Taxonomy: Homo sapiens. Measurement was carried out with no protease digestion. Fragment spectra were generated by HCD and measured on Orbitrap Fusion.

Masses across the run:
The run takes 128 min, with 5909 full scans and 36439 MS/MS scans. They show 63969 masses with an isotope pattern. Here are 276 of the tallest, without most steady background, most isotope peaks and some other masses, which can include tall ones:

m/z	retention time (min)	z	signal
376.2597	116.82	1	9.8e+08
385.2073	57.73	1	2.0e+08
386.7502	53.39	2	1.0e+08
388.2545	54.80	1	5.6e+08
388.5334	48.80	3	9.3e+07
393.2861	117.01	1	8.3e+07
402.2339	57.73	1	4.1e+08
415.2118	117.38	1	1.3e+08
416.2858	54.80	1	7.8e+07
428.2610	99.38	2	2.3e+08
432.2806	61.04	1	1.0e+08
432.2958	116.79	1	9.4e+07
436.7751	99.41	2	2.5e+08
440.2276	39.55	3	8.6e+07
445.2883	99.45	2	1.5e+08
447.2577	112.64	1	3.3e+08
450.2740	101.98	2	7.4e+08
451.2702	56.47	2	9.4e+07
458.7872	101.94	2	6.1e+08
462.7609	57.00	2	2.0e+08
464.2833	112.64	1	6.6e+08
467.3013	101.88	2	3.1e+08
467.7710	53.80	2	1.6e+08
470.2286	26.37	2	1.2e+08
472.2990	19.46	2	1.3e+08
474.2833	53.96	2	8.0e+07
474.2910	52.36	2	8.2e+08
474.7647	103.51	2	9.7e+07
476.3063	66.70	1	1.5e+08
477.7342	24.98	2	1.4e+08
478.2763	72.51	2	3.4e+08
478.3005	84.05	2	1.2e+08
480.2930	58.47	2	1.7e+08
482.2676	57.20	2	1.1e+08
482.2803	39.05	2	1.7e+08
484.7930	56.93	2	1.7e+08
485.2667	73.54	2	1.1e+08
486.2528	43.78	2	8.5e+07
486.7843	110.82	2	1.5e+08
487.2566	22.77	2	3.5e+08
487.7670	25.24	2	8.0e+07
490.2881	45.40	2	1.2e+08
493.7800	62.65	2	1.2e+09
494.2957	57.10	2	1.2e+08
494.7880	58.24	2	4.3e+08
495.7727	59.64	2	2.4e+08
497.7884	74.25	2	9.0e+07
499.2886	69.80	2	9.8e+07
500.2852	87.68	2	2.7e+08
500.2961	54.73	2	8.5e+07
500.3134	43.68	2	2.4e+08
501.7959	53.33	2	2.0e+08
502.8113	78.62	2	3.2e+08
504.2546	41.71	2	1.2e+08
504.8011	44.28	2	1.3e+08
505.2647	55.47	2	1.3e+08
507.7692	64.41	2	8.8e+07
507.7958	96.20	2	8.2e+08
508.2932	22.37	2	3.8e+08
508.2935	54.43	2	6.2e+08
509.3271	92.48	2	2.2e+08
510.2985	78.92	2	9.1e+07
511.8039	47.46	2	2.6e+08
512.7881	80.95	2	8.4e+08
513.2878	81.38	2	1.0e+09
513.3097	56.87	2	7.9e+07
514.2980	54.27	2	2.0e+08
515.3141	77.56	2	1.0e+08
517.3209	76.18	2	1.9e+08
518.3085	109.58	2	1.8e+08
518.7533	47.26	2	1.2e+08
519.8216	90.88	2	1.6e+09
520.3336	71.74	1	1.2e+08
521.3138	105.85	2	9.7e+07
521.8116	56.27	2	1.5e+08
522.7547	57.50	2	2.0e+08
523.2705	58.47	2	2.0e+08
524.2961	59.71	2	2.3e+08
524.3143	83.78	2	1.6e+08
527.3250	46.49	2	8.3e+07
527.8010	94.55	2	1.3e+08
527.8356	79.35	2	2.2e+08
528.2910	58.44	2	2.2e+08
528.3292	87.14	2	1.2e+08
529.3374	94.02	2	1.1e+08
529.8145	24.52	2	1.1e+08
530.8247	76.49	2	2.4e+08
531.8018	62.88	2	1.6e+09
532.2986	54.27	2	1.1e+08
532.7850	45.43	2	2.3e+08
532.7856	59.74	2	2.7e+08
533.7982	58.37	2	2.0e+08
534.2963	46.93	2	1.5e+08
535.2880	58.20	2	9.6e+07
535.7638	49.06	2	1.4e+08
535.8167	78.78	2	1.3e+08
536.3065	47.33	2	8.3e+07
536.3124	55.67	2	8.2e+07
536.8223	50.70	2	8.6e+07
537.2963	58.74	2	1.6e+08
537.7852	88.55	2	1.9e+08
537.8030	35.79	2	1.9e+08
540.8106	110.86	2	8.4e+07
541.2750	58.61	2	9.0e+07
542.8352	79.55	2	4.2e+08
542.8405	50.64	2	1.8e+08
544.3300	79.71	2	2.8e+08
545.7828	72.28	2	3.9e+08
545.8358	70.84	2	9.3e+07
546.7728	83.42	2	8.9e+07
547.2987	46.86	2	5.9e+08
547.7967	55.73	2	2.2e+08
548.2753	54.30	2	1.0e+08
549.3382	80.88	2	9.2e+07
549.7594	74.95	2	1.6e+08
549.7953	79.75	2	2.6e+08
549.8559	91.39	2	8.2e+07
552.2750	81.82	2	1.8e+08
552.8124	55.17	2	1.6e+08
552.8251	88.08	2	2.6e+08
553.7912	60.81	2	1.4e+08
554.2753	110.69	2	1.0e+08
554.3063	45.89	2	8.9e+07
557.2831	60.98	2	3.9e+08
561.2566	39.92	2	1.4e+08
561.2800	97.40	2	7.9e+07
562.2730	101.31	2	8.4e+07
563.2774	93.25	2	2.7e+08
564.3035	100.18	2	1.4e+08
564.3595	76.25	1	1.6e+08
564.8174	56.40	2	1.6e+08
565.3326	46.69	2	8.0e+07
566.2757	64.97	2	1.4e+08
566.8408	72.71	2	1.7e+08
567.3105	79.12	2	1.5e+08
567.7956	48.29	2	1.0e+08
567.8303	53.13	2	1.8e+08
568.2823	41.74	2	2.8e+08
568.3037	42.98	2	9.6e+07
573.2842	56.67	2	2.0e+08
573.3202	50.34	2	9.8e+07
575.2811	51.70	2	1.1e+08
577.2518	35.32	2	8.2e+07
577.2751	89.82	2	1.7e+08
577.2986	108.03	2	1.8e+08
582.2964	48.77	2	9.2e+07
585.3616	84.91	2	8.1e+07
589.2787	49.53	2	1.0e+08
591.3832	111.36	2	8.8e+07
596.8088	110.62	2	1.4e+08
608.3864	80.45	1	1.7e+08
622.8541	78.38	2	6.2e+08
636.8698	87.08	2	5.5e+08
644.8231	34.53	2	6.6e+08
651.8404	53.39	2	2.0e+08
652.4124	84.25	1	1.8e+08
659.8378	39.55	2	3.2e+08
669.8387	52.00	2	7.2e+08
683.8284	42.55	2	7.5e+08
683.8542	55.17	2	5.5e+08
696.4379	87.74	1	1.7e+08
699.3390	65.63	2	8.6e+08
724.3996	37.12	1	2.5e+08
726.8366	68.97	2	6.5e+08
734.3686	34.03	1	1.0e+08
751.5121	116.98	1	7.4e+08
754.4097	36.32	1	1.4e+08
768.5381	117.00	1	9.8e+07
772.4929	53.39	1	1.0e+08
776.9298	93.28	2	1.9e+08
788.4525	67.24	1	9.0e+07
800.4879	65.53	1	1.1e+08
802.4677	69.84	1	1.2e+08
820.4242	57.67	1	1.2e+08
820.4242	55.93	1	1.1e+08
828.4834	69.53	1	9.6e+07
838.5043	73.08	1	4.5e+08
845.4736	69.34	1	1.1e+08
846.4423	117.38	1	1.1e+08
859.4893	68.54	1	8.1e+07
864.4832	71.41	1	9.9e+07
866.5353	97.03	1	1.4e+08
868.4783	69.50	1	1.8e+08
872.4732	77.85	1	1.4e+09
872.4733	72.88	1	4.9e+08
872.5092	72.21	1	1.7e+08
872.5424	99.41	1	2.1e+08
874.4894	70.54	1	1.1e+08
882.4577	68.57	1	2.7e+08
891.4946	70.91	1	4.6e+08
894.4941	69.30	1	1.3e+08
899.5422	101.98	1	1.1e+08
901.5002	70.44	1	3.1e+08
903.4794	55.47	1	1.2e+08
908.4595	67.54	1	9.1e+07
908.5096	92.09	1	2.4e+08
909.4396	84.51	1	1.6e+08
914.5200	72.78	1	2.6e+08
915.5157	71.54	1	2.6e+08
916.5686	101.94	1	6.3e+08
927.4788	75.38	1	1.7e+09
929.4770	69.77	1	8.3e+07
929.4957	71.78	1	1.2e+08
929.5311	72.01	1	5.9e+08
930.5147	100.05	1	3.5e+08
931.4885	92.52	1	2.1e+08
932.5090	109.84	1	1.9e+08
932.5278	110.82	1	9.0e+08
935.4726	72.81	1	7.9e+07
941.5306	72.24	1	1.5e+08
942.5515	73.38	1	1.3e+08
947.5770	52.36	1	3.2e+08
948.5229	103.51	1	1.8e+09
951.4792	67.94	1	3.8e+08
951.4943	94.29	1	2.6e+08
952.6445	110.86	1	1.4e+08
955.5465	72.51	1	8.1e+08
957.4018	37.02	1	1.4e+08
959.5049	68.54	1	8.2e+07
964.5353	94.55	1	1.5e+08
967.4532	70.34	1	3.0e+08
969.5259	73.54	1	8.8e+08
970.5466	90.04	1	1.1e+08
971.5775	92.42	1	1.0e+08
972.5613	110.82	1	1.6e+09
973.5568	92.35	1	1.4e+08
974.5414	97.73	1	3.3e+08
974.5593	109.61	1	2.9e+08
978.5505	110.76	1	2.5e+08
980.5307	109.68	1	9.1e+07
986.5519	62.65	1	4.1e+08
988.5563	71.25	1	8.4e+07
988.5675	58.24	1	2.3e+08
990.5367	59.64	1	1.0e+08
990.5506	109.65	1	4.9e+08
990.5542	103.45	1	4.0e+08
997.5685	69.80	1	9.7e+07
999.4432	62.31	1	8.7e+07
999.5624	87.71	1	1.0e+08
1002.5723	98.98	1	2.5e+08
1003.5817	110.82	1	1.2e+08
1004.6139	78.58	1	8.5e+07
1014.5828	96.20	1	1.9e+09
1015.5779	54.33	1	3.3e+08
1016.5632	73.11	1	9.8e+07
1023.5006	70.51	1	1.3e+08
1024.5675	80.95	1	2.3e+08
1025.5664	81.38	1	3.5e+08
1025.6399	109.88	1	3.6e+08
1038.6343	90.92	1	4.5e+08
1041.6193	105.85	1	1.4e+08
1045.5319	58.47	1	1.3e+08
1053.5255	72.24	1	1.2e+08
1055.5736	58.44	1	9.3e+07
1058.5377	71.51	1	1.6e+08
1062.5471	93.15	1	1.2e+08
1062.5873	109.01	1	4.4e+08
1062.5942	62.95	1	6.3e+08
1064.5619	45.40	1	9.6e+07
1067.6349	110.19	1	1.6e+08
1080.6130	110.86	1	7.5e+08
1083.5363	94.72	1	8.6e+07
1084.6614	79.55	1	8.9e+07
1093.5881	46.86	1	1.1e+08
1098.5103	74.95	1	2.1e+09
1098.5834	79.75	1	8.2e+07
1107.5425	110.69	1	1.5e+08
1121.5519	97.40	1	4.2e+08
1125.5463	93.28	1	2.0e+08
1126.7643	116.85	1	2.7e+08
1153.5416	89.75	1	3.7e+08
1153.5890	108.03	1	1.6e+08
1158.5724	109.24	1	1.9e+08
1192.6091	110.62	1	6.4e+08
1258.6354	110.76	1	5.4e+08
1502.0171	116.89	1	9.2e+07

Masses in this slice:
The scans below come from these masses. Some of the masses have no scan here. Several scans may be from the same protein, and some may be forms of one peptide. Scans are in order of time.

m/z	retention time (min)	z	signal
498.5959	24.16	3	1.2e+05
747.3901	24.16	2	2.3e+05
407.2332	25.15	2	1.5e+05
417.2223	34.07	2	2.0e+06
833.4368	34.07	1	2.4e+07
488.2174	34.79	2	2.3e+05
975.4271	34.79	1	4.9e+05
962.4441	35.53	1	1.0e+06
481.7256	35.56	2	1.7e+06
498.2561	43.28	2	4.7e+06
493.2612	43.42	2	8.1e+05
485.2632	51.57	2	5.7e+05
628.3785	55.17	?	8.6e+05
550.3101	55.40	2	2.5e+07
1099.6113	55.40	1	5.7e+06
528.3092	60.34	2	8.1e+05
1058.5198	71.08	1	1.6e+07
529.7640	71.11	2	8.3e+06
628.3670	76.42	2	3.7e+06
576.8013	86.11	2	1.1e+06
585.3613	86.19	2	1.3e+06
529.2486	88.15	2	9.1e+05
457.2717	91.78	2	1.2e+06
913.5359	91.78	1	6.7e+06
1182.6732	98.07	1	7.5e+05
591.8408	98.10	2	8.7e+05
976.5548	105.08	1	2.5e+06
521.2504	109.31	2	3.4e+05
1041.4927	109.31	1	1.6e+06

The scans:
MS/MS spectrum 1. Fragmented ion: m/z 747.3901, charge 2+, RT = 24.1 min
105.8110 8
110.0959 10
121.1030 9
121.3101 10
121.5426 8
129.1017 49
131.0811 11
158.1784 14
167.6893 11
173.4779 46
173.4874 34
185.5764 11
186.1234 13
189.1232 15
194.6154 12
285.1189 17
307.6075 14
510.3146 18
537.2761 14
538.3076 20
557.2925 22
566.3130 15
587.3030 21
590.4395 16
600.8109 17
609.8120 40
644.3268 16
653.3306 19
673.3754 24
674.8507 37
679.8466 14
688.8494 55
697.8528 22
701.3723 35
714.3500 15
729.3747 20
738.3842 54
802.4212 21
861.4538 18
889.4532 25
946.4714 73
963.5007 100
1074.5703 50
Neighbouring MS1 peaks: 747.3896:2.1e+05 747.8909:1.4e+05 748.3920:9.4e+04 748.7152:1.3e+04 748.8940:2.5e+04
Ion assignments: y2 +AV 189.12, y14++ 697.85, b5 538.31, b6 +Y 701.37, b7 +T 802.42, b8 +S 889.45, b9 +G 946.47, b10 +K 1074.57, b12++ +GS 609.81, b13++ +S 653.33, b14++ +A 688.85, b11-H2O++ 557.29, b12-H2O++ 600.81, b13-H2O++ 644.33, b14-H2O++ 679.85, a5 510.31, a6 673.38, a8 861.45, prec-H2O++ 738.38, internal-GK 186.12
Suggested sequence: VPRGQYTSGKGSSAV
P(correct): 99%
Close rivals: nothing close
Source protein: DNA replication licensing factor MCM4 (MCM4, P33991)

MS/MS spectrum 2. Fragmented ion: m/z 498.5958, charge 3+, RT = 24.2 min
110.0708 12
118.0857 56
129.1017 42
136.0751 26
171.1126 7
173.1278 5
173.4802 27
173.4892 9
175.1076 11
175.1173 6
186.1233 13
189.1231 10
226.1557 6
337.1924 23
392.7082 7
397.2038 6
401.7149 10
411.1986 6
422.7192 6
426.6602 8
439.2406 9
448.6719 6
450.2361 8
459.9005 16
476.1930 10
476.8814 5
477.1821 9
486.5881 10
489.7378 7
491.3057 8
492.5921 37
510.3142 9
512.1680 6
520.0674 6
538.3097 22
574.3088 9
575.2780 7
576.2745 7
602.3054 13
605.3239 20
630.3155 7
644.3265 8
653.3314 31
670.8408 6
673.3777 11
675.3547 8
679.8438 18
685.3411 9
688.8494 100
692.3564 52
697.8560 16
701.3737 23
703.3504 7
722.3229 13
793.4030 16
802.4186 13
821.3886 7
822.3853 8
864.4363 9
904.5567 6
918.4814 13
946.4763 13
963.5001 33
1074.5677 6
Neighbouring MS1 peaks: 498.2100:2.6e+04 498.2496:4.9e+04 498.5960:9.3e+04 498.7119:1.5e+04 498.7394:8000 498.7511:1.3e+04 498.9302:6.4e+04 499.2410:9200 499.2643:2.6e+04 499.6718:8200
Same neutral mass as scan 1, in a different charge state and at about the same time. Shared peaks include that scan's b6, b7, b9, b10, b13++, b14++, y2 and y14++.
Ion assignments: y1 +V 118.09, y2 +A 189.12, y7 605.32, y8 +S 692.36, y9 +T 793.40, y9++ 397.20, y14++ 697.86, b5 538.31, b6 +Y 701.37, b7 +T 802.42, b7++ 401.71, b9 +SG 946.48, b10 +K 1074.57, b13++ +GSS 653.33, b14++ +A 688.85, y2-H2O 171.11, b7-H2O++ 392.71, b13-H2O++ 644.33, b14-H2O++ 679.84, a5 510.31, a6 673.38, a9 918.48, prec-H2O+++ 492.59, internal-GK 186.12, internal-PRGQ 439.24, internal-PRGQY 602.31, internal-PRGQYT 703.35, imm(Y) 136.08
Suggested sequence: VPRGQYTSGKGSSAV
P(correct): 99%
Close rivals: nothing close
Source protein: DNA replication licensing factor MCM4 (MCM4, P33991)

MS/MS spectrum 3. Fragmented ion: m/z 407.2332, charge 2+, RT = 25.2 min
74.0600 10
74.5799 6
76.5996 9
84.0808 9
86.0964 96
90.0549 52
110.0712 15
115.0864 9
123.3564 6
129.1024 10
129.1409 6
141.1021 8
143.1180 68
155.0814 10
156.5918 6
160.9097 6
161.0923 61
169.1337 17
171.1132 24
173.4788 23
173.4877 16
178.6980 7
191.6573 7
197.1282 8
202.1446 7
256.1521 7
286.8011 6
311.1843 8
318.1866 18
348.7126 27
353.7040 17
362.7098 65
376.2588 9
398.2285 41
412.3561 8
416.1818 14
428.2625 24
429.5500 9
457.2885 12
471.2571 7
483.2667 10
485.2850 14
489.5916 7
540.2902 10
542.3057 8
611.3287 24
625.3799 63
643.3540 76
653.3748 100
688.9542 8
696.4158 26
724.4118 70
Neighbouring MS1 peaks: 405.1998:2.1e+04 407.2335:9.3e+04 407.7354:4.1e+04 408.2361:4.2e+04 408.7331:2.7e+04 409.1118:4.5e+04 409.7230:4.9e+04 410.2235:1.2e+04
Ion assignments: y1 +A 90.05, y2 +A 161.09, y6 542.31, y7 +T 643.35, b2 +GL 171.11, b4 +TR 428.26, b5 +G 485.29, b7 +PA 653.37, b8 +A 724.41, b8++ 362.71, b7-H2O++ 318.19, b8-H2O++ 353.70, a2 143.12, a5 457.29, a7 625.38, a8 696.42, prec-H2O++ 398.23, internal-GP 155.08, internal-RGP 311.18, imm(T) 74.06, imm(L/I) 86.10
Suggested sequence: GLTRGPAAA
P(correct): 95%
Close rivals: nothing close
Source protein: GPI alpha-1,4-mannosyltransferase I, stabilizing subunit (PIGX, Q8TBF5)

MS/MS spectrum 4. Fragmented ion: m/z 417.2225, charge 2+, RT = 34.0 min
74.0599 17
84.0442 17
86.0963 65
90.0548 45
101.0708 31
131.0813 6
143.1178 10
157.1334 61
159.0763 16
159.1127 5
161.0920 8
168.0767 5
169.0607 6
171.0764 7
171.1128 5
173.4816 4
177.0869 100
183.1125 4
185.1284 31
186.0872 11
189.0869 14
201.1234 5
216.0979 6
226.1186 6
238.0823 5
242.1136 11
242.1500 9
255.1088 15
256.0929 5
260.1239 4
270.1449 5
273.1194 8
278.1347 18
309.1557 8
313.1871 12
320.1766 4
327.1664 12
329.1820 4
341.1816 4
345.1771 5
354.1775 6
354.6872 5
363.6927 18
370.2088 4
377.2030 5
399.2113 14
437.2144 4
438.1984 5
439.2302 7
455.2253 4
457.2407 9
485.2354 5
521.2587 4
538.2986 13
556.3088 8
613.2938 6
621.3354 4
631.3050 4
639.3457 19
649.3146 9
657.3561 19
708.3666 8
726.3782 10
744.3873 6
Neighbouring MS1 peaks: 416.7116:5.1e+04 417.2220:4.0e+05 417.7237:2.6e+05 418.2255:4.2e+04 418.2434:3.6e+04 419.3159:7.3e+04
Ion assignments: y1 +A 90.05, y2 +S 177.09, y3 +T 278.13, y4 +V 377.20, y6 +GS 521.26, y7 +Q 649.31, b2 +AL 185.13, b3 +Q 313.19, b4 +G 370.21, b5 +S 457.24, b6 +V 556.31, b7 +T 657.36, b8 +S 744.39, y2-H2O 159.08, y3-H2O 260.12, y7-H2O 631.31, b5-H2O 439.23, b6-H2O 538.30, b7-H2O 639.35, b8-H2O 726.38, a2 157.13, internal-TS-CO 161.09, internal-TS-H2O 171.08, internal-VT-H2O 183.11, internal-QG 186.09, internal-TS 189.09, internal-VT 201.12, internal-LQ 242.15, internal-QGS-H2O 255.11, internal-QGS 273.12, internal-GSVT 345.18, imm(T) 74.06, imm(Q-NH3) 84.04, imm(L/I) 86.10, imm(Q) 101.07
Suggested sequence: ALQGSVTSA
P(correct): 99%
Close rivals: nothing close
Source protein: Bromodomain-containing protein 2 (BRD2, P25440)

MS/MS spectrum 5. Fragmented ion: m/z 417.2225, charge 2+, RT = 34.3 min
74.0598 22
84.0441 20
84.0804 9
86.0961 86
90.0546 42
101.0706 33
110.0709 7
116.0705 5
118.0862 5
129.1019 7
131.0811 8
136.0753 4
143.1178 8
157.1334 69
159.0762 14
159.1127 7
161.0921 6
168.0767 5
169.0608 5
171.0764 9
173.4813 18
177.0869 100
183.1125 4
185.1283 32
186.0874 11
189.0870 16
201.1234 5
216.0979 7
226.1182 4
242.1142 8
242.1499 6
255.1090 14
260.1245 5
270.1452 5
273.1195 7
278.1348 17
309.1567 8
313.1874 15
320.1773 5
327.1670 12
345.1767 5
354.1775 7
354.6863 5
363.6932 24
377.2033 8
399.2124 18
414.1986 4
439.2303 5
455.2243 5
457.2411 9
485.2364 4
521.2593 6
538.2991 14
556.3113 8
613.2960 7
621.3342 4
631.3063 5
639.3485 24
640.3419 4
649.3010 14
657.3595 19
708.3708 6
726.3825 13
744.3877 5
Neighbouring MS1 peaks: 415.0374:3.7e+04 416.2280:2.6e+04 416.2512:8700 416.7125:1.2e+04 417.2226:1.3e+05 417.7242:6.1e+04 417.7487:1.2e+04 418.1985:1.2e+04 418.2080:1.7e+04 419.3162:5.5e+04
Same precursor as scan 4 and at about the same time. Shared peaks include scan 4's b6, b7, b8, y1, y2, y3, y4 and y6.
Ion assignments: y1 +A 90.05, y2 +S 177.09, y3 +T 278.13, y4 +V 377.20, y6 +GS 521.26, b2 +AL 185.13, b3 +Q 313.19, b5 +GS 457.24, b6 +V 556.31, b7 +T 657.36, b8 +S 744.39, y2-H2O 159.08, y3-H2O 260.12, y7-H2O 631.31, b5-H2O 439.23, b6-H2O 538.30, b7-H2O 639.35, b8-H2O 726.38, a2 157.13, internal-TS-CO 161.09, internal-TS-H2O 171.08, internal-VT-H2O 183.11, internal-QG 186.09, internal-TS 189.09, internal-VT 201.12, internal-LQ 242.15, internal-QGS-H2O 255.11, internal-QGS 273.12, internal-GSVT 345.18, imm(T) 74.06, imm(Q-NH3) 84.04, imm(L/I) 86.10, imm(Q) 101.07
Suggested sequence: ALQGSVTSA
P(correct): 99%
Close rivals: nothing close
Source protein: Bromodomain-containing protein 2 (BRD2, P25440)

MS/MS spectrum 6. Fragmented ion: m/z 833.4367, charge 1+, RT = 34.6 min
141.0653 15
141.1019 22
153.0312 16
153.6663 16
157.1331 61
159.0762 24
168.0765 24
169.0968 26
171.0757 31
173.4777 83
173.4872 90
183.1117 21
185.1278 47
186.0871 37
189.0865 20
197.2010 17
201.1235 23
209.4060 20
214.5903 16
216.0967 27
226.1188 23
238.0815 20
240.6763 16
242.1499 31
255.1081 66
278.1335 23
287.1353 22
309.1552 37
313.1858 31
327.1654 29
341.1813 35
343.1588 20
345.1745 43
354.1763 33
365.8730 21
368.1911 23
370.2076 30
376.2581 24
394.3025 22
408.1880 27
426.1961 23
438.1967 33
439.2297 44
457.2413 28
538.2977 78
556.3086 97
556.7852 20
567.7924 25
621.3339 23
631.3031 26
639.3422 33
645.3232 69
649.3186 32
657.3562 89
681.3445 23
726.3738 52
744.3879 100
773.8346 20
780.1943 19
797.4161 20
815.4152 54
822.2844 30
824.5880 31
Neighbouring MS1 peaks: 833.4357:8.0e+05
The same neutral mass as scan 4, in a different charge state. The peaks in common include that scan's b3, b4, b5, b6, b7, b8, y3 and y7.
Ion assignments: y3 +TSA 278.13, y7 649.32, b2 +AL 185.13, b3 +Q 313.19, b4 +G 370.21, b5 +S 457.24, b6 +V 556.31, b7 +T 657.36, b8 +S 744.39, y2-H2O 159.08, y7-H2O 631.30, b5-H2O 439.23, b6-H2O 538.30, b7-H2O 639.34, b8-H2O 726.37, a2 157.13, prec-H2O 815.42, internal-GSVT 345.17
Suggested sequence: ALQGSVTSA
P(correct): 99%
Close rivals: nothing close
Source protein: Bromodomain-containing protein 2 (BRD2, P25440)

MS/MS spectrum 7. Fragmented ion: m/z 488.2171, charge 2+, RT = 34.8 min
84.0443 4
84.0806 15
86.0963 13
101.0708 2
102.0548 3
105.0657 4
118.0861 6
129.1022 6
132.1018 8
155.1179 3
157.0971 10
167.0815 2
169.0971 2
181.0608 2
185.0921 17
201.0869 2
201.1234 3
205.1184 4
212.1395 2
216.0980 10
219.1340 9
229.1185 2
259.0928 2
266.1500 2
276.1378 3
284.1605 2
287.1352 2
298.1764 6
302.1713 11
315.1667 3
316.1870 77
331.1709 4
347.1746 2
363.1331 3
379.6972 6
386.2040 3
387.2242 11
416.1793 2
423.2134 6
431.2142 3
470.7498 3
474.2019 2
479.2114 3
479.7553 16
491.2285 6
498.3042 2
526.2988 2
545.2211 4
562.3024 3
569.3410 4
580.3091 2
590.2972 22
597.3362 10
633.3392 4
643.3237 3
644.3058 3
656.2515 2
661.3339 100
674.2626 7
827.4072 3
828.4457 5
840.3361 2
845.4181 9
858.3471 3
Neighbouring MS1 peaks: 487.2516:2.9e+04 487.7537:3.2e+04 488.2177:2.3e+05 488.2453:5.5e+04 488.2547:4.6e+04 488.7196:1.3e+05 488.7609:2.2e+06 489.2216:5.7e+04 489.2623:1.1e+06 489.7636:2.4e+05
Ion assignments: y1 +V 118.09, y2 +S 205.12, y3 +P 302.17, y4 +E 431.21, b2 +SQ 216.10, b3 +A 287.14, b4 +E 416.18, b5 +E 545.22, b6 +E 674.26, b8 +PS 858.35, y3-H2O 284.16, b6-H2O 656.25, b8-H2O 840.34, prec-H2O++ 479.21, imm(E-H2O) 84.04, imm(Q) 101.07, imm(E) 102.05
Suggested sequence: SQAEEEPSV
P(correct): 90%
Close rivals: nothing close
Source protein: Voltage-dependent L-type calcium channel subunit beta-2 (CACNB2, Q08289)

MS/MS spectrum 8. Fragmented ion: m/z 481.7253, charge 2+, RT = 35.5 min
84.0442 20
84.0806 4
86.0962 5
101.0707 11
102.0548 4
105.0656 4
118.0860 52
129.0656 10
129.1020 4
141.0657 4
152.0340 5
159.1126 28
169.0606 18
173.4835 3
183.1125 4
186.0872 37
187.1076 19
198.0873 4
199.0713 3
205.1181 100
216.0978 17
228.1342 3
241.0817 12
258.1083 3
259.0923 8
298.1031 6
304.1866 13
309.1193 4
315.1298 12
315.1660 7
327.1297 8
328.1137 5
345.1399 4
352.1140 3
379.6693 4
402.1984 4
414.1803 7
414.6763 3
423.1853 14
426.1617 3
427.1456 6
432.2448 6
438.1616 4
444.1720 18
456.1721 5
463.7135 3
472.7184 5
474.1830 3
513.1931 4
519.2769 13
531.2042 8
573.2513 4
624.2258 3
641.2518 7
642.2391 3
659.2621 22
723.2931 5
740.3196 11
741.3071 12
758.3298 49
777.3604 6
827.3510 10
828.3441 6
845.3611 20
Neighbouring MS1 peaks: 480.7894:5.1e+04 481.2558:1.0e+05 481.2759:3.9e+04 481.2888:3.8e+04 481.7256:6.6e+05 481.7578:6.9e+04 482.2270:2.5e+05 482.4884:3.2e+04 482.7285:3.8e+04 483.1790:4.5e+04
Ion assignments: y1 +V 118.09, y2 +S 205.12, y3 +V 304.19, y4 +Q 432.24, y5 +S 519.28, y7 +EE 777.36, b2 +GQ 186.09, b3 +E 315.13, b4 +E 444.17, b5 +S 531.20, b6 +Q 659.26, b7 +V 758.33, b8 +S 845.36, y2-H2O 187.11, b2-NH3 169.06, b3-NH3 298.10, b4-H2O 426.16, b4-NH3 427.15, b5-H2O 513.19, b6-H2O 641.25, b6-NH3 642.24, b7-H2O 740.32, b7-NH3 741.31, b8-H2O 827.35, b8-NH3 828.34, prec-H2O++ 472.72, internal-SQ-H2O 198.09, internal-SQ 216.10, internal-QV 228.13, internal-EE-H2O 241.08, internal-QE 258.11, internal-EE 259.09, internal-SQV 315.17, internal-ESQ-H2O 327.13, internal-ESQ 345.14, internal-SQVS 402.20, internal-QEES 474.18, imm(E-H2O) 84.04, imm(Q) 101.07, imm(E) 102.05
Suggested sequence: GQEESQVSV
P(correct): 99%
Close rivals: nothing close
Source protein: Methionine synthase reductase (MTRR, Q9UBK8)

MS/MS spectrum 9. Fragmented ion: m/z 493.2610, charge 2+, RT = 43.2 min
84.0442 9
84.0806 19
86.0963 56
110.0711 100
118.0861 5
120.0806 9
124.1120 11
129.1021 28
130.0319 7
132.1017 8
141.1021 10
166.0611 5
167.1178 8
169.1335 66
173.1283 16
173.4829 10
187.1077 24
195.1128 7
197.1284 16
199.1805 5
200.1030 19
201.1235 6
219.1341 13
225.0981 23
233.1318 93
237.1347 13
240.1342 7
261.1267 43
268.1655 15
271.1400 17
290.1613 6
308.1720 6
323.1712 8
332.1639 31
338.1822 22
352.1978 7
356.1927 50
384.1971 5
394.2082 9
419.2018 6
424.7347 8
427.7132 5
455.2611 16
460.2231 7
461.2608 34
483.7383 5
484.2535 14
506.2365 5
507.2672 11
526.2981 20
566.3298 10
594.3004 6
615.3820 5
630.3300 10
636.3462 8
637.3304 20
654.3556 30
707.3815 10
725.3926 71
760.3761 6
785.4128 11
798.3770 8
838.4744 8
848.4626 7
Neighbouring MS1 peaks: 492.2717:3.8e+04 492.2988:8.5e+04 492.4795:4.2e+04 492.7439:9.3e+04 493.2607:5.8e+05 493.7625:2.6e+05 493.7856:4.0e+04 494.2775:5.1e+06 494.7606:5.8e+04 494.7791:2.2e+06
Ion assignments: y1 +L 132.10, y2 +S 219.13, y3 +H 356.19, y4 +V 455.26, y5 +A 526.30, y6 +Q 654.36, y7 +A 725.39, y8 +L 838.47, b2 +M(ox)L 261.13, b3 +A 332.16, b4 +Q 460.22, b6 +AV 630.33, b7++ +H 384.20, b8++ +S 427.71, y2-H2O 201.12, y3-H2O 338.18, y6-H2O 636.35, y6-NH3 637.33, y7-H2O 707.38, b2-CH4SO 197.13, b3-CH4SO 268.17, b6-CH4SO 566.33, b8-NH3++ 419.20, a2 233.13, prec-CH4SO++ 461.26, prec-H2O++ 484.25, internal-AQ 200.10, internal-HS 225.10, internal-VH 237.13, internal-AQA 271.14, internal-AVH 308.17, imm(Q-NH3) 84.04, imm(L/I) 86.10, imm(H) 110.07
Suggested sequence: M(ox)LAQAVHSL
P(correct): 99%
Close rivals: nothing close
Source protein: TNF receptor-associated factor 6 (TRAF6, Q9Y4K3)

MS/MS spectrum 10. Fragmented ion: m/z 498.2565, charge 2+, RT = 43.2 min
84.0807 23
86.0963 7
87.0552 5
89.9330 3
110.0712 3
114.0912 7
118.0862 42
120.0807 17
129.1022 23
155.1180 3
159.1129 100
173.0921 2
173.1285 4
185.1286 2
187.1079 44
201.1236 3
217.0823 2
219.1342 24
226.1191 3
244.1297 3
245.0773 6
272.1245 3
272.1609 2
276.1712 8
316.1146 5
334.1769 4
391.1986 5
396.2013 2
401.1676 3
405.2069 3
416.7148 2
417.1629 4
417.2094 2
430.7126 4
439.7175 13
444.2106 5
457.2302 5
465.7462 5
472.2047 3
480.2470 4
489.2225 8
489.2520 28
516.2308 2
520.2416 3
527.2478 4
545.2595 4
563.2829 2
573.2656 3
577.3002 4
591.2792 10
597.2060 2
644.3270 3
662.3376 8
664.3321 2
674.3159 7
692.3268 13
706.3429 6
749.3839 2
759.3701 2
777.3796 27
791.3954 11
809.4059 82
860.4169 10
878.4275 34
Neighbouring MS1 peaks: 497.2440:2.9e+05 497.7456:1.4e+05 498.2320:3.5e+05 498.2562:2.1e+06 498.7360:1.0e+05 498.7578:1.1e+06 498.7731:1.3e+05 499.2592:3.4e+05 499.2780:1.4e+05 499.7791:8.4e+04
Ion assignments: y1 +V 118.09, y2 +T 219.13, y6 662.34, y7 +F 809.41, y7++ 405.21, b2 +SV 187.11, b3 +F 334.18, b5 +KD 577.30, b6 +E 706.34, b7 +A 777.38, b8 +T 878.43, b8++ 439.72, y2-H2O 201.12, y3-H2O 272.16, y5-H2O 516.23, y6-H2O 644.33, y7-H2O 791.40, y7-H2O++ 396.20, b7-H2O 759.37, b8-H2O 860.42, b8-H2O++ 430.71, a2 159.11, a7 749.38, prec-H2O++ 489.25, internal-AT 173.09, internal-DE-CO 217.08, internal-KD 244.13, internal-DE 245.08, internal-FK 276.17, internal-DEA 316.11, internal-FKD 391.20, internal-DEAT 417.16, internal-KDEA 444.21, internal-FKDE 520.24, imm(K-NH3) 84.08, imm(F) 120.08
Suggested sequence: SVFKDEATV
P(correct): 99%
Close rivals: nothing close
Source protein: Ran GTPase-activating protein 1 (RANGAP1, P46060)

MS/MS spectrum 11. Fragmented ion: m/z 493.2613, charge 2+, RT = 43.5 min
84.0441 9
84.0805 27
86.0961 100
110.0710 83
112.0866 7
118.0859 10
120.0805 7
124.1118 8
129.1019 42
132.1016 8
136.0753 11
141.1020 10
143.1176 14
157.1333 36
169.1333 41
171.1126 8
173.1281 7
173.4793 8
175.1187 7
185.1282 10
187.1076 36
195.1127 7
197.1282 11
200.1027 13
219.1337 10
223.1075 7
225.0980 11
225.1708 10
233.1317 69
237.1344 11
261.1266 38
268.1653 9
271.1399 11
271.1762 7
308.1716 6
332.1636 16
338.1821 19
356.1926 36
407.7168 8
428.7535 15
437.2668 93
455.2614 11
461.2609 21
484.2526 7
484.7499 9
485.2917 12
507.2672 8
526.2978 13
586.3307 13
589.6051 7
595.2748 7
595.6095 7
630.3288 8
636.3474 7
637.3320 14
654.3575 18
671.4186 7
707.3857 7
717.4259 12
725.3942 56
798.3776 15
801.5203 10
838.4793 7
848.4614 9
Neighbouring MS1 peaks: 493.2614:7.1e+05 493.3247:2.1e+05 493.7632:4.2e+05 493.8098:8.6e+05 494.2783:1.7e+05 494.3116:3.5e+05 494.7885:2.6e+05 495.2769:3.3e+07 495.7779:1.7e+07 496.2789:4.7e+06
The same precursor as scan 9 and at about the same time. The peaks in common include scan 9's y1, y2, y3, y4, y5, y6, y7 and y8.
Ion assignments: y1 +L 132.10, y2 +S 219.13, y3 +H 356.19, y4 +V 455.26, y5 +A 526.30, y6 +Q 654.36, y7 +A 725.39, y8 +L 838.48, b2 +M(ox)L 261.13, b3 +A 332.16, b6 +QAV 630.33, y3-H2O 338.18, y6-H2O 636.35, y6-NH3 637.33, y7-H2O 707.39, b2-CH4SO 197.13, b3-CH4SO 268.17, a2 233.13, prec-CH4SO++ 461.26, prec-H2O++ 484.25, prec-NH3++ 484.75, internal-AV-CO 143.12, internal-LA-CO 157.13, internal-AV 171.11, internal-LA 185.13, internal-AQ 200.10, internal-HS 225.10, internal-VH 237.13, internal-AQA 271.14, internal-AVH 308.17, imm(Q-NH3) 84.04, imm(L/I) 86.10, imm(H) 110.07
Suggested sequence: M(ox)LAQAVHSL
P(correct): 99%
Close rivals: nothing close
Source protein: TNF receptor-associated factor 6 (TRAF6, Q9Y4K3)

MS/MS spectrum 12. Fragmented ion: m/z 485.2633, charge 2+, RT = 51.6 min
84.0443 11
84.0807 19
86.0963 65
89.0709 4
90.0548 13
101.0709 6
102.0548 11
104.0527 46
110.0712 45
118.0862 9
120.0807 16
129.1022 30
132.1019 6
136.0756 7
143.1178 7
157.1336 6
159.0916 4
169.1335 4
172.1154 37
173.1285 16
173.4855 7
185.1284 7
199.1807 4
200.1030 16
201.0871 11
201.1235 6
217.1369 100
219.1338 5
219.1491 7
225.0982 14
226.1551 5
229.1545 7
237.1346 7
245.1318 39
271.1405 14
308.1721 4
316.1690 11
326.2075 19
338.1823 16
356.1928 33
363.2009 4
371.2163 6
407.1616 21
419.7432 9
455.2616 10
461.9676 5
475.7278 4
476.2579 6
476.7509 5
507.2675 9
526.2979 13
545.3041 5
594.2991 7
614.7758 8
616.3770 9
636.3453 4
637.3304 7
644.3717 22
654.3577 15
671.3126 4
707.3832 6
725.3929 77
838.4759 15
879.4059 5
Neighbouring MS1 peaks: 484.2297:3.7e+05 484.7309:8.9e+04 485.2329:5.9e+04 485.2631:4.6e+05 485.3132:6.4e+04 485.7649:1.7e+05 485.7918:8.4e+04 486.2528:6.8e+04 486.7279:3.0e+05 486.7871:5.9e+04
Relative to scan 9, the neutral mass is about 16.00 Da lighter. Recurring here: that scan's y1, y2, y3, y4, y5, y6, y7 and y8. Shifted by that mass: scan 9's b2 to 245.13, b3 to 316.17.
Ion assignments: y1 +L 132.10, y2 +S 219.13, y3 +H 356.19, y4 +V 455.26, y5 +A 526.30, y6 +Q 654.36, y7 +A 725.39, y7++ 363.20, y8 +L 838.48, y8++ 419.74, b2 +ML 245.13, b3 +A 316.17, y2-H2O 201.12, y3-H2O 338.18, y6-H2O 636.35, y6-NH3 637.33, y7-H2O 707.38, a2 217.14, prec-H2O++ 476.26, prec-NH3++ 476.75, internal-LA-CO 157.13, internal-LA 185.13, internal-AQ 200.10, internal-HS 225.10, internal-VH 237.13, internal-AQA 271.14, internal-AVH 308.17, imm(Q-NH3) 84.04, imm(L/I) 86.10, imm(Q) 101.07, imm(M) 104.05, imm(H) 110.07
Suggested sequence: MLAQAVHSL
P(correct): 99%
Close rivals: nothing close
Source protein: TNF receptor-associated factor 6 (TRAF6, Q9Y4K3)

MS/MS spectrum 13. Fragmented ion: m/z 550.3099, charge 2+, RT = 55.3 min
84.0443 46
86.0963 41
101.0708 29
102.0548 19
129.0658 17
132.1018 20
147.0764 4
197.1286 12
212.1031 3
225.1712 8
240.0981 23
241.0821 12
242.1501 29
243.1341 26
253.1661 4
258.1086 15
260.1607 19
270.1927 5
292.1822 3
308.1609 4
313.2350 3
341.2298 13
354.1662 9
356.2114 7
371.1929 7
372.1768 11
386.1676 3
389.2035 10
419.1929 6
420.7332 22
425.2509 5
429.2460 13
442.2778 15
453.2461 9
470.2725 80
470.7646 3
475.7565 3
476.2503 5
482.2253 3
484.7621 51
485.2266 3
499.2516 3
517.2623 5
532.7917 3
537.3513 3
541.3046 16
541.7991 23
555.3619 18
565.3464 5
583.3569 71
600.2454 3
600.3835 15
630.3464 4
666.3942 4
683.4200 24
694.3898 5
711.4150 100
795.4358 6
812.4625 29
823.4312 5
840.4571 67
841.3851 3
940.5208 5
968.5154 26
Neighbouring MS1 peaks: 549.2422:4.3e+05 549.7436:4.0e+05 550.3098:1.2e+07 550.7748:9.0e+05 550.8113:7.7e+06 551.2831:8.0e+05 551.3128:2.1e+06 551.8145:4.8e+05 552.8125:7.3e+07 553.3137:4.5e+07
Ion assignments: y1 +L 132.10, y2 +Q 260.16, y3 +E 389.20, y4 +Q 517.26, y5 +L 630.35, b2 +RL 270.19, b3 +A 341.23, b4 +E 470.27, b5 +L 583.36, b5++ 292.18, b6 +Q 711.42, b6++ 356.21, b7 +E 840.46, b7++ 420.73, b8 +Q 968.52, b8++ 484.76, y2-H2O 242.15, y2-NH3 243.13, y3-H2O 371.19, y3-NH3 372.18, y4-H2O 499.25, b2-NH3 253.17, b4-NH3 453.25, b5-H2O 565.35, b6-NH3 694.39, b7-NH3 823.43, b8-H2O++ 475.76, b8-NH3++ 476.25, a3 313.24, a4 442.28, a5 555.36, a6 683.42, a7 812.46, a8 940.52, prec-H2O++ 541.30, prec-NH3++ 541.80, internal-QE-H2O 240.10, internal-QE 258.11, internal-QEQ 386.17, imm(E-H2O) 84.04, imm(L/I) 86.10, imm(Q) 101.07, imm(E) 102.05
Suggested sequence: RLAELQEQL
P(correct): 99%
Close rivals: nothing close
Source protein: Bromodomain-containing protein 2 (BRD2, P25440) (or a close relative)

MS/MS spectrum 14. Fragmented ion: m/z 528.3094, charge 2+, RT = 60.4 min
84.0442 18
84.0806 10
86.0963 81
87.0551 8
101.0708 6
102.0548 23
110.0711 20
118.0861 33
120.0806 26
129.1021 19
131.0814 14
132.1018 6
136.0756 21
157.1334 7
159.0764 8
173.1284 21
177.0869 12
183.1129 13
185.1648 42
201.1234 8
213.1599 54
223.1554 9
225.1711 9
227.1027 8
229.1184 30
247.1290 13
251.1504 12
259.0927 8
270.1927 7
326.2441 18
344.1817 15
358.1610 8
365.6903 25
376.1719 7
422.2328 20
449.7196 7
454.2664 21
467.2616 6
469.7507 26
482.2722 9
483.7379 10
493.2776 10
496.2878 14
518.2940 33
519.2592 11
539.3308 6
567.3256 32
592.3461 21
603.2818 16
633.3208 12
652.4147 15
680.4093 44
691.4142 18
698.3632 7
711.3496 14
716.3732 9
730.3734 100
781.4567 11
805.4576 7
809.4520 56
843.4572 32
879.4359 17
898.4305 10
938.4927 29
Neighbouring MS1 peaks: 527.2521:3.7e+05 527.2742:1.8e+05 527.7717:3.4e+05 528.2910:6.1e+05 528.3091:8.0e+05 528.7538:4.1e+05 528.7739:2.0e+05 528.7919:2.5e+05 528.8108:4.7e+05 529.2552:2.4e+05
Ion assignments: y1 +I 132.10, y4 +ERT 518.29, y5 +D 633.32, y6 +P 730.37, y6++ 365.69, y7 +L 843.46, y7++ 422.23, b2 +VL 213.16, b3 +L 326.24, b7-H2O 805.46, a2 185.16, imm(E-H2O) 84.04, imm(L/I) 86.10, imm(E) 102.05
Suggested sequence: VLLPDERTI
P(correct): 99%
Close rivals: nothing close
Source protein: Cleavage stimulation factor subunit 1 (CSTF1, Q05048)

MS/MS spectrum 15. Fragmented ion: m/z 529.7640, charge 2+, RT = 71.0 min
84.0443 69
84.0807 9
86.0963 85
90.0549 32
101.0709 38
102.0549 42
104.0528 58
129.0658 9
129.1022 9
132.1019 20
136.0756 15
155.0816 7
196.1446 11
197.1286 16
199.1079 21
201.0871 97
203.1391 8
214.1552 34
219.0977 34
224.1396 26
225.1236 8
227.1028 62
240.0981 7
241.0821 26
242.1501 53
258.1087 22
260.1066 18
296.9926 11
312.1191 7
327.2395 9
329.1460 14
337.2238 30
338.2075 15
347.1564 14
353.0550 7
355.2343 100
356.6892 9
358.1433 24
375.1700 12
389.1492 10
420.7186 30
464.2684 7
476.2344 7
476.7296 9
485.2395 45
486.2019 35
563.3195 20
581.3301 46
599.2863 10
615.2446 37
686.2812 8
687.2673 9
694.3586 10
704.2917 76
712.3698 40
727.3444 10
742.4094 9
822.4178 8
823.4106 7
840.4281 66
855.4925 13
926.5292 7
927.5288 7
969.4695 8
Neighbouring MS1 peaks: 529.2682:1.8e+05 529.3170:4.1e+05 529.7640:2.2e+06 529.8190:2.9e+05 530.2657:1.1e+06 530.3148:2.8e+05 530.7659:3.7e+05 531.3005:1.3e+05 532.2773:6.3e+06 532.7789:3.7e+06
Ion assignments: y1 +A 90.05, y2 +E 219.10, y3 +Q 347.16, y6 +PEM 704.29, b2 +QL 242.15, b3 +I 355.23, b5 +PE 581.33, b6 +M 712.37, b7 +Q 840.43, b8 +E 969.47, y2-H2O 201.09, y3-H2O 329.15, y6-H2O 686.28, y6-NH3 687.27, b2-H2O 224.14, b2-NH3 225.12, b3-H2O 337.22, b3-NH3 338.21, b5-H2O 563.32, b6-H2O 694.36, b7-H2O 822.42, a1 101.07, a2 214.16, a3 327.24, internal-PE-CO 199.11, internal-PE 227.10, internal-QE-H2O 240.10, internal-QE 258.11, internal-MQ 260.11, internal-PEM 358.14, internal-EMQ 389.15, internal-PEMQ 486.20, internal-PEMQE 615.24, imm(E-H2O) 84.04, imm(L/I) 86.10, imm(E) 102.05, imm(M) 104.05
Suggested sequence: QLIPEMQEA
P(correct): 99%
Close rivals: nothing close
Source protein: DNA replication licensing factor MCM4 (MCM4, P33991)

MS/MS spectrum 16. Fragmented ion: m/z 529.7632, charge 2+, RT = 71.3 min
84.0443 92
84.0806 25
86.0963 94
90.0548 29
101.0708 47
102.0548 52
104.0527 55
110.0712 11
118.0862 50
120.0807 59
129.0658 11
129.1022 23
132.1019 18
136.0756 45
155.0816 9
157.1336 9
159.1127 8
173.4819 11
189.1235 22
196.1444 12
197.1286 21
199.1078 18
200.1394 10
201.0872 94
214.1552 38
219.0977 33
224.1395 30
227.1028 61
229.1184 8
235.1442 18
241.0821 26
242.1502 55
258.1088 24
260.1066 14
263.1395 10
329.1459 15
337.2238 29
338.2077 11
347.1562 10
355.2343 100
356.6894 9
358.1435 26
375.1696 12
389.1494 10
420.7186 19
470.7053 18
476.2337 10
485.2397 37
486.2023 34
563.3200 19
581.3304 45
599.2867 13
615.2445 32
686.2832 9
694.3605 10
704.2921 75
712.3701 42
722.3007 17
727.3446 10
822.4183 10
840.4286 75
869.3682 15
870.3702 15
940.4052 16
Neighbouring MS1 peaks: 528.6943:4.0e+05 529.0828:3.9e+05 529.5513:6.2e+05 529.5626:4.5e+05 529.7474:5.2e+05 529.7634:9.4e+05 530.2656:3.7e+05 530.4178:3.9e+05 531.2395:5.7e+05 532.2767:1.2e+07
Same precursor as scan 15 and at about the same time. The peaks in common include that scan's b3, b5, b6, b7, y1, y2, y3 and y6.
Ion assignments: y1 +A 90.05, y2 +E 219.10, y3 +Q 347.16, y6 +PEM 704.29, b2 +QL 242.15, b3 +I 355.23, b5 +PE 581.33, b6 +M 712.37, b7 +Q 840.43, y2-H2O 201.09, y3-H2O 329.15, y6-H2O 686.28, b2-H2O 224.14, b3-H2O 337.22, b3-NH3 338.21, b5-H2O 563.32, b6-H2O 694.36, b7-H2O 822.42, a1 101.07, a2 214.16, internal-PE-CO 199.11, internal-PE 227.10, internal-QE 258.11, internal-MQ 260.11, internal-PEM 358.14, internal-EMQ 389.15, internal-PEMQ 486.20, internal-PEMQE 615.24, imm(E-H2O) 84.04, imm(L/I) 86.10, imm(E) 102.05, imm(M) 104.05
Suggested sequence: QLIPEMQEA
P(correct): 99%
Close rivals: nothing close
Source protein: DNA replication licensing factor MCM4 (MCM4, P33991)

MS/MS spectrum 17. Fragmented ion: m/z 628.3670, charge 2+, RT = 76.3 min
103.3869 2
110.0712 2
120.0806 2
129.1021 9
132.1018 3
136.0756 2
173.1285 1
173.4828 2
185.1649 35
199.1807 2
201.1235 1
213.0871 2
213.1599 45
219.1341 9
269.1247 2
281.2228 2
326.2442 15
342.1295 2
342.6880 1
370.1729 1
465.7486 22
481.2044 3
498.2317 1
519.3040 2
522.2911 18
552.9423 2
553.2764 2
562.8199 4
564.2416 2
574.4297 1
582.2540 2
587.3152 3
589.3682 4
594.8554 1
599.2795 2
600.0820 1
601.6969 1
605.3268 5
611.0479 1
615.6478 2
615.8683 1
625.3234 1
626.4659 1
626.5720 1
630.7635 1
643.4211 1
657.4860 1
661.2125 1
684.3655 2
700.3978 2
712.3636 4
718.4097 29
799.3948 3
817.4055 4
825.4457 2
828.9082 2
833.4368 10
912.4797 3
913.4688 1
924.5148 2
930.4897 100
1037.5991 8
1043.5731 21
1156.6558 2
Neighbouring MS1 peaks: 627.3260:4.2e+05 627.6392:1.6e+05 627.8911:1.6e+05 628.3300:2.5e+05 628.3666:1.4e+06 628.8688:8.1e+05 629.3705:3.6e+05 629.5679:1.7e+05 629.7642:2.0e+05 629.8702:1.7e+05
Relative to scan 14, the neutral mass is about 200.12 Da heavier. Shared peaks include scan 14's b2, b3 and y1. Shifted by that mass, divided by the ion's charge: that scan's y4 to 718.41 (y6 here), y5 to 833.44 (y7 here), y6 to 930.49 (y8 here), y6++ to 465.75 (y8++ here), y7 to 1043.57 (y9 here).
Ion assignments: y1 +L 132.10, y2 +S 219.13, y5 +RTI 589.37, y6 +E 718.41, y7 +D 833.44, y8 +P 930.49, y8++ 465.75, y9 +L 1043.57, y9++ 522.29, y10 +L 1156.66, b2 +VL 213.16, b3 +L 326.24, b8 924.51, b9 +I 1037.60, b9++ 519.30, b10++ +S 562.82, y2-H2O 201.12, y6-H2O 700.40, y8-H2O 912.48, y8-NH3 913.47, a2 185.16, internal-PD 213.09, internal-PDE 342.13, internal-PDER 498.23, internal-PDERT 599.28, internal-PDERTI 712.36
Suggested sequence: VLLPDERTISL
P(correct): 99%
Close rivals: nothing close
Source protein: Cleavage stimulation factor subunit 1 (CSTF1, Q05048)

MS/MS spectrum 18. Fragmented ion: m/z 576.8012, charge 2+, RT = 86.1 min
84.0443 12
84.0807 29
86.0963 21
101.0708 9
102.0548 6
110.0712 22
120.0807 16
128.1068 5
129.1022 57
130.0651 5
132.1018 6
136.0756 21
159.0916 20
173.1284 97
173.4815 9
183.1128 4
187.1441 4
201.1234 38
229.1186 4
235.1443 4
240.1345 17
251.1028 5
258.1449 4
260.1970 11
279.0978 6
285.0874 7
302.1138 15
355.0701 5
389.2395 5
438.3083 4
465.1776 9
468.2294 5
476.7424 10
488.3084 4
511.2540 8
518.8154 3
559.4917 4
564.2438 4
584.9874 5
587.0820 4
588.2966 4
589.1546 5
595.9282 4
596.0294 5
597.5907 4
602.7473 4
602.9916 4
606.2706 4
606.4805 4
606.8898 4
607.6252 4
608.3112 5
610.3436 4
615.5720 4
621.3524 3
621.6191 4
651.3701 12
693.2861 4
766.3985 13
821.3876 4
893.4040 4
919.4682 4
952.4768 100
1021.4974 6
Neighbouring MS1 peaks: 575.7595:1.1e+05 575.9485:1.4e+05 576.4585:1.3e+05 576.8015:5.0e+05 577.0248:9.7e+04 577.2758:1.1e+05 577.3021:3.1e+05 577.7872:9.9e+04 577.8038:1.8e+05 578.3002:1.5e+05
Ion assignments: y1 +I 132.10, y2 +K 260.20, y3 +E 389.24, y4 +V 488.31, y5 +Y 651.37, y6 +D 766.40, y7 +W 952.48, y7++ 476.74, b2 +TV 201.12, b7 893.40, b8 +K 1021.50, b8++ 511.25, y7-NH3++ 468.23, b2-H2O 183.11, a2 173.13, internal-VE 229.12, internal-EK-H2O 240.13, internal-DY-CO 251.10, internal-EK 258.14, internal-DY 279.10, internal-WD 302.11, internal-WDY 465.18, internal-VWDY 564.24, imm(E-H2O) 84.04, imm(K-NH3) 84.08, imm(L/I) 86.10, imm(E) 102.05, imm(Y) 136.08, imm(W) 159.09
Suggested sequence: TVWDYVEKI
P(correct): 99%
Close rivals: nothing close
Source protein: PHD finger protein 3 (PHF3, Q92576)

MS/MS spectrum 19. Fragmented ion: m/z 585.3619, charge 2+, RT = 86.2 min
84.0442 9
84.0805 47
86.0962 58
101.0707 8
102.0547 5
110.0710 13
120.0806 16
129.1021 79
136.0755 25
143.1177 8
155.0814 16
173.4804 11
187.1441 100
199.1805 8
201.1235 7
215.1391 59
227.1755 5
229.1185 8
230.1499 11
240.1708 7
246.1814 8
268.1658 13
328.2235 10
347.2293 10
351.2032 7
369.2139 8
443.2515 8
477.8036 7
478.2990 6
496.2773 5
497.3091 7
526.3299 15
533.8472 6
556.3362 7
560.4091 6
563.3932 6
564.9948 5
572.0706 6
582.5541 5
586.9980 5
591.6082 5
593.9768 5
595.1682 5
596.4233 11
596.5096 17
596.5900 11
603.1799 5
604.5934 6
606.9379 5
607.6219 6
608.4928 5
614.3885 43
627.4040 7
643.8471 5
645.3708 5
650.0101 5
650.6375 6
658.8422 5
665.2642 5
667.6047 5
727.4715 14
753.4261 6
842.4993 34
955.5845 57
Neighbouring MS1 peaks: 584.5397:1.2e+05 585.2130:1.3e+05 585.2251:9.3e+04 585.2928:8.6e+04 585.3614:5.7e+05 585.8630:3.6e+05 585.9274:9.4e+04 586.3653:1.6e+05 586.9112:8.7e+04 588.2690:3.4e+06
Ion assignments: y2 +KV 246.18, y3 +T 347.23, y6 +PGI 614.39, y7 +L 727.47, y8 +D 842.50, y9 +I 955.58, y9++ 478.30, b2 +TL 215.14, b3 +I 328.22, b4 +D 443.25, b5 +L 556.34, y10-NH3++ 526.33, a2 187.14, internal-PG 155.08, internal-LI-CO 199.18, internal-ID-CO 201.12, internal-LI 227.18, internal-ID 229.12, internal-TK 230.15, internal-LPG 268.17, internal-PGIT 369.21, internal-PGITK 497.31, imm(K-NH3) 84.08, imm(L/I) 86.10
Suggested sequence: TLIDLPGITKV
P(correct): 99%
Close rivals: nothing close
Source protein: Dynamin-2 (DNM2, P50570) (or a close relative)

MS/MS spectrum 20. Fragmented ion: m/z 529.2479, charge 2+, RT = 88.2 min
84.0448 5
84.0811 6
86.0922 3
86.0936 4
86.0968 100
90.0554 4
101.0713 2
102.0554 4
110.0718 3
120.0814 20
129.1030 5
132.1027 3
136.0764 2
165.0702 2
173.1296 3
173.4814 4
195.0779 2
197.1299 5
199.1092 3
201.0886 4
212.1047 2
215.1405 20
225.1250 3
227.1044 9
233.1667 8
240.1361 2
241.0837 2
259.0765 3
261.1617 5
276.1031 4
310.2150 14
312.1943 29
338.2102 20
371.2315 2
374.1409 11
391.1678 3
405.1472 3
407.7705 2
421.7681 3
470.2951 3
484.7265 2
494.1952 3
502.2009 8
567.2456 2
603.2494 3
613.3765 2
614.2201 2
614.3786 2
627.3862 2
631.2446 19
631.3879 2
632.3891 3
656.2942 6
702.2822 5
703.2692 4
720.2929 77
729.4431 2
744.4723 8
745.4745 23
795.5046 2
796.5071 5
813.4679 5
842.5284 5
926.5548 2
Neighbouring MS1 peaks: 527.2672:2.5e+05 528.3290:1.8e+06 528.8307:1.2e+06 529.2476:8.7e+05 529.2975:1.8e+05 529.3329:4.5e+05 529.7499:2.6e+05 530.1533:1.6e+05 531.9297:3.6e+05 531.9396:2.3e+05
Ion assignments: y1 +A 90.06, y4 +M(ox)QE 494.20, y6 +PE 720.29, b2 +(pyro)-QL 225.13, b3 +I 338.21, y2-H2O 201.09, y6-CH4SO 656.29, y6-H2O 702.28, y6-NH3 703.27, a1 84.04, a2 197.13, a3 310.22, internal-PE-CO 199.11, internal-PE 227.10, internal-M(ox)Q 276.10, internal-PEM(ox) 374.14, internal-EM(ox)Q 405.15, internal-PEM(ox)Q 502.20, internal-PEM(ox)QE 631.24, imm(L/I) 86.10, imm(Q) 101.07, imm(E) 102.06
Suggested sequence: (pyro)-QLIPEM(ox)QEA
P(correct): 98%
Close rivals: nothing close
Source protein: DNA replication licensing factor MCM4 (MCM4, P33991)
Likely interfering peptide: FLEKLLPPV (2+), giving y2 215.14, b2 261.16, y3 312.19, b5 631.39, b6 744.47, y7 795.50

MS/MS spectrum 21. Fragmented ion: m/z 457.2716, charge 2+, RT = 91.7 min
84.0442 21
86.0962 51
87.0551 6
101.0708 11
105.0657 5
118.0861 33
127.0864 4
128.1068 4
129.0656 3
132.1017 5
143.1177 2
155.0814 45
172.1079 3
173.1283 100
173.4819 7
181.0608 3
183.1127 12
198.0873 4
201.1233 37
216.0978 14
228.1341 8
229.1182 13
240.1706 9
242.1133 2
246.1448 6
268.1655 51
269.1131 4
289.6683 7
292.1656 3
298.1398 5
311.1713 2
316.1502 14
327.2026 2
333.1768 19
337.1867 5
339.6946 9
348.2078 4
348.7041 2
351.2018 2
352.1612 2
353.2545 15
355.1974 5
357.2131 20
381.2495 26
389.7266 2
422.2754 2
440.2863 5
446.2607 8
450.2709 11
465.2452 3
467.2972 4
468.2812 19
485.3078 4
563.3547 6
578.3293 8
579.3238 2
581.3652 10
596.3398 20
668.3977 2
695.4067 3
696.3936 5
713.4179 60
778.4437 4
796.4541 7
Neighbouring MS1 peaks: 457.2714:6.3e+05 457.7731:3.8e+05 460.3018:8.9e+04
Ion assignments: y1 +V 118.09, y2 +Q 246.14, y3 +S 333.18, y4 +L 446.26, y7 +PGL 713.42, b2 +SL 201.12, b4 +PG 355.20, b5 +L 468.28, b6 +L 581.37, b7 +S 668.40, b8 +Q 796.45, y2-H2O 228.13, y2-NH3 229.12, y3-NH3 316.15, y7-H2O 695.41, y7-NH3 696.39, b2-H2O 183.11, b4-H2O 337.19, b5-H2O 450.27, b6-H2O 563.35, b8-H2O 778.44, a2 173.13, a4 327.20, a5 440.29, internal-PG-CO 127.09, internal-PG 155.08, internal-SQ-H2O 198.09, internal-SQ 216.10, internal-LPG 268.17, internal-LPGL 381.25, internal-PGLLSQ 596.34, imm(Q-NH3) 84.04, imm(L/I) 86.10, imm(Q) 101.07
Suggested sequence: SLPGLLSQV
P(correct): 99%
Close rivals: nothing close
Source protein: Alsin (ALS2, Q96Q42)

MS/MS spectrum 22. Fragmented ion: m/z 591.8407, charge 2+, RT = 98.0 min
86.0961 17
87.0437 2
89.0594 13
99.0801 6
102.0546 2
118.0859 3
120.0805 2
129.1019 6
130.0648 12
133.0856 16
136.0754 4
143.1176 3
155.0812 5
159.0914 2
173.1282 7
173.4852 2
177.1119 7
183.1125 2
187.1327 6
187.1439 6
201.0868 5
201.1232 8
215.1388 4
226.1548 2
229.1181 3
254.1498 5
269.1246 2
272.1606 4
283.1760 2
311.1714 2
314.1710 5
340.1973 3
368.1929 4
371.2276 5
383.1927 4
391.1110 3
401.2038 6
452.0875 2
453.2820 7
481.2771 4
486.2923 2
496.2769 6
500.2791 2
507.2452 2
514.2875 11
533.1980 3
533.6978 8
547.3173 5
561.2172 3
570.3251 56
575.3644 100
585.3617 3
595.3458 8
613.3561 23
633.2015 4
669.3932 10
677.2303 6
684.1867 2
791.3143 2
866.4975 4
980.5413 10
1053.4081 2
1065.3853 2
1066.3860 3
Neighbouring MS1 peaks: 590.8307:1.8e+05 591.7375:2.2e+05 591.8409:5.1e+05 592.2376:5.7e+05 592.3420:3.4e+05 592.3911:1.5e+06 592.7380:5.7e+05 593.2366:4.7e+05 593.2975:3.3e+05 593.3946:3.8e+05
Ion assignments: y7 570.33, y8 +V 669.39, b2 +SL 201.12, b3 +A 272.16, b4 +E 401.20, b5 +L 514.29, b6 +V 613.36, b9 +PGV 866.50, b11 +GG 980.54, b2-H2O 183.11, b3-H2O 254.15, b4-H2O 383.19, b5-H2O 496.28, b6-H2O 595.35, a2 173.13, a5 486.29, a6 585.36, internal-PGVG 311.17, internal-LAE 314.17, internal-PGVGG 368.19, internal-PGVGGI 481.28, imm(L/I) 86.10, imm(E) 102.05
Suggested sequence: SLAELVPGVGGIA
P(correct): 99%
Close rivals: nothing close
Source protein: Intraflagellar transport protein 140 homolog (IFT140, Q96RY7)

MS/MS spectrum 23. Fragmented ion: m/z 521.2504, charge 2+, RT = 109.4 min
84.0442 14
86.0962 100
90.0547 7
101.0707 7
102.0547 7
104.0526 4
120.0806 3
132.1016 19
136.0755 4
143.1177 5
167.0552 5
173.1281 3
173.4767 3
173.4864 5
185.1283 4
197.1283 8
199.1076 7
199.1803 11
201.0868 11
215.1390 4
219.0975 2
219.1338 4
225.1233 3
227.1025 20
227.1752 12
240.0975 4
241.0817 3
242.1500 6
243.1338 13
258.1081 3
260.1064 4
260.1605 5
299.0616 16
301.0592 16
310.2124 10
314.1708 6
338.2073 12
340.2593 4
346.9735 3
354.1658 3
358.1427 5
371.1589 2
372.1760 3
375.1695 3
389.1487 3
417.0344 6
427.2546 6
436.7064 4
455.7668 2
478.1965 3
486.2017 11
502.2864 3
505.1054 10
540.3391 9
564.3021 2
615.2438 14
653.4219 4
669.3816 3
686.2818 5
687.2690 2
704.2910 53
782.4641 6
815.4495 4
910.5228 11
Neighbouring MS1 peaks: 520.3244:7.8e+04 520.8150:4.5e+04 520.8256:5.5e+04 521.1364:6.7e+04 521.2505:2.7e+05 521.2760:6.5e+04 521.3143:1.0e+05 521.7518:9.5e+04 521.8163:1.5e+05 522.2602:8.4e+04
Relative to scan 20, this peptide measures about 15.99 Da lighter. Shared peaks include scan 20's b2, b3 and y1. Shifted by that mass: that scan's y4 to 478.20, y6 to 704.29.
Ion assignments: y1 +A 90.05, y2 +E 219.10, y4 +MQ 478.20, y6 +PE 704.29, b2 +(pyro)-QL 225.12, b3 +I 338.21, b5 +PE 564.30, y2-H2O 201.09, y6-H2O 686.28, y6-NH3 687.27, a1 84.04, a2 197.13, a3 310.21, internal-PE-CO 199.11, internal-LI-CO 199.18, internal-PE 227.10, internal-LI 227.18, internal-QE-H2O 240.10, internal-QE 258.11, internal-MQ 260.11, internal-PEM 358.14, internal-EMQ 389.15, internal-PEMQ 486.20, internal-PEMQE 615.24, imm(L/I) 86.10, imm(Q) 101.07, imm(E) 102.05, imm(M) 104.05
Suggested sequence: (pyro)-QLIPEMQEA
P(correct): 98%
Close rivals: nothing close
Source protein: DNA replication licensing factor MCM4 (MCM4, P33991)

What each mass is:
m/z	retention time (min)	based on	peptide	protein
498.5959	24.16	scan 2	VPRGQYTSGKGSSAV	MCM4
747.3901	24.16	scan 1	VPRGQYTSGKGSSAV	MCM4
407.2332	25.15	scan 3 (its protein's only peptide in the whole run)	GLTRGPAAA	PIGX (rests on one peptide)
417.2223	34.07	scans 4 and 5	ALQGSVTSA	BRD2
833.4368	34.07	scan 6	ALQGSVTSA	BRD2
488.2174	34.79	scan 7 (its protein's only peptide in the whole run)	SQAEEEPSV	CACNB2 (rests on one peptide)
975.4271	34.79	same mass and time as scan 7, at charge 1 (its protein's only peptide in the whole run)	SQAEEEPSV	CACNB2 (rests on one peptide)
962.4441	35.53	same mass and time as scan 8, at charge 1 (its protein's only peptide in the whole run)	GQEESQVSV	MTRR (rests on one peptide)
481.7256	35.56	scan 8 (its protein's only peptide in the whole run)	GQEESQVSV	MTRR (rests on one peptide)
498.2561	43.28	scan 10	SVFKDEATV	RANGAP1
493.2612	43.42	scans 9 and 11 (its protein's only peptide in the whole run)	M(ox)LAQAVHSL	TRAF6 (rests on one peptide)
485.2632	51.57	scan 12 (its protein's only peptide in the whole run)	MLAQAVHSL	TRAF6 (rests on one peptide)
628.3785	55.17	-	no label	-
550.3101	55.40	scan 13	RLAELQEQL	BRD2 (or a close relative)
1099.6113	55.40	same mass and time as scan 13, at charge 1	RLAELQEQL	BRD2 (or a close relative)
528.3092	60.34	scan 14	VLLPDERTI	CSTF1
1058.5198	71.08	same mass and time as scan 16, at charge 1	QLIPEMQEA	MCM4
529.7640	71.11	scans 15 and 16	QLIPEMQEA	MCM4
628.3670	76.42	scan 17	VLLPDERTISL	CSTF1
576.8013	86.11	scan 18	TVWDYVEKI	PHF3
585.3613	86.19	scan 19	TLIDLPGITKV	DNM2 (or a close relative)
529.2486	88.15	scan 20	(pyro)-QLIPEM(ox)QEA	MCM4
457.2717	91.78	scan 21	SLPGLLSQV	ALS2
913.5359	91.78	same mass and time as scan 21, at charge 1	SLPGLLSQV	ALS2
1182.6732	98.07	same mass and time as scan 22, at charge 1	SLAELVPGVGGIA	IFT140
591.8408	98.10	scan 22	SLAELVPGVGGIA	IFT140
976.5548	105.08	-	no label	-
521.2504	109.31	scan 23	(pyro)-QLIPEMQEA	MCM4
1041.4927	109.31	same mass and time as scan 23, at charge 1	(pyro)-QLIPEMQEA	MCM4

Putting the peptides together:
- Scans 1, 2, 15, 16, 20 and 23: 2 peptides of DNA replication licensing factor MCM4 (MCM4, P33991). These scans cover residues 294-302 and 527-541 of its 863 residues.
- Scans 4, 5, 6 and 13: 2 peptides of Bromodomain-containing protein 2 (BRD2, P25440). These scans cover residues 204-212 and 519-527 of its 801 residues. 1 of the peptides could also come from a close relative.
- Scans 14 and 17: 2 peptides of Cleavage stimulation factor subunit 1 (CSTF1, Q05048). These scans cover residues 368-378 of its 431 residues.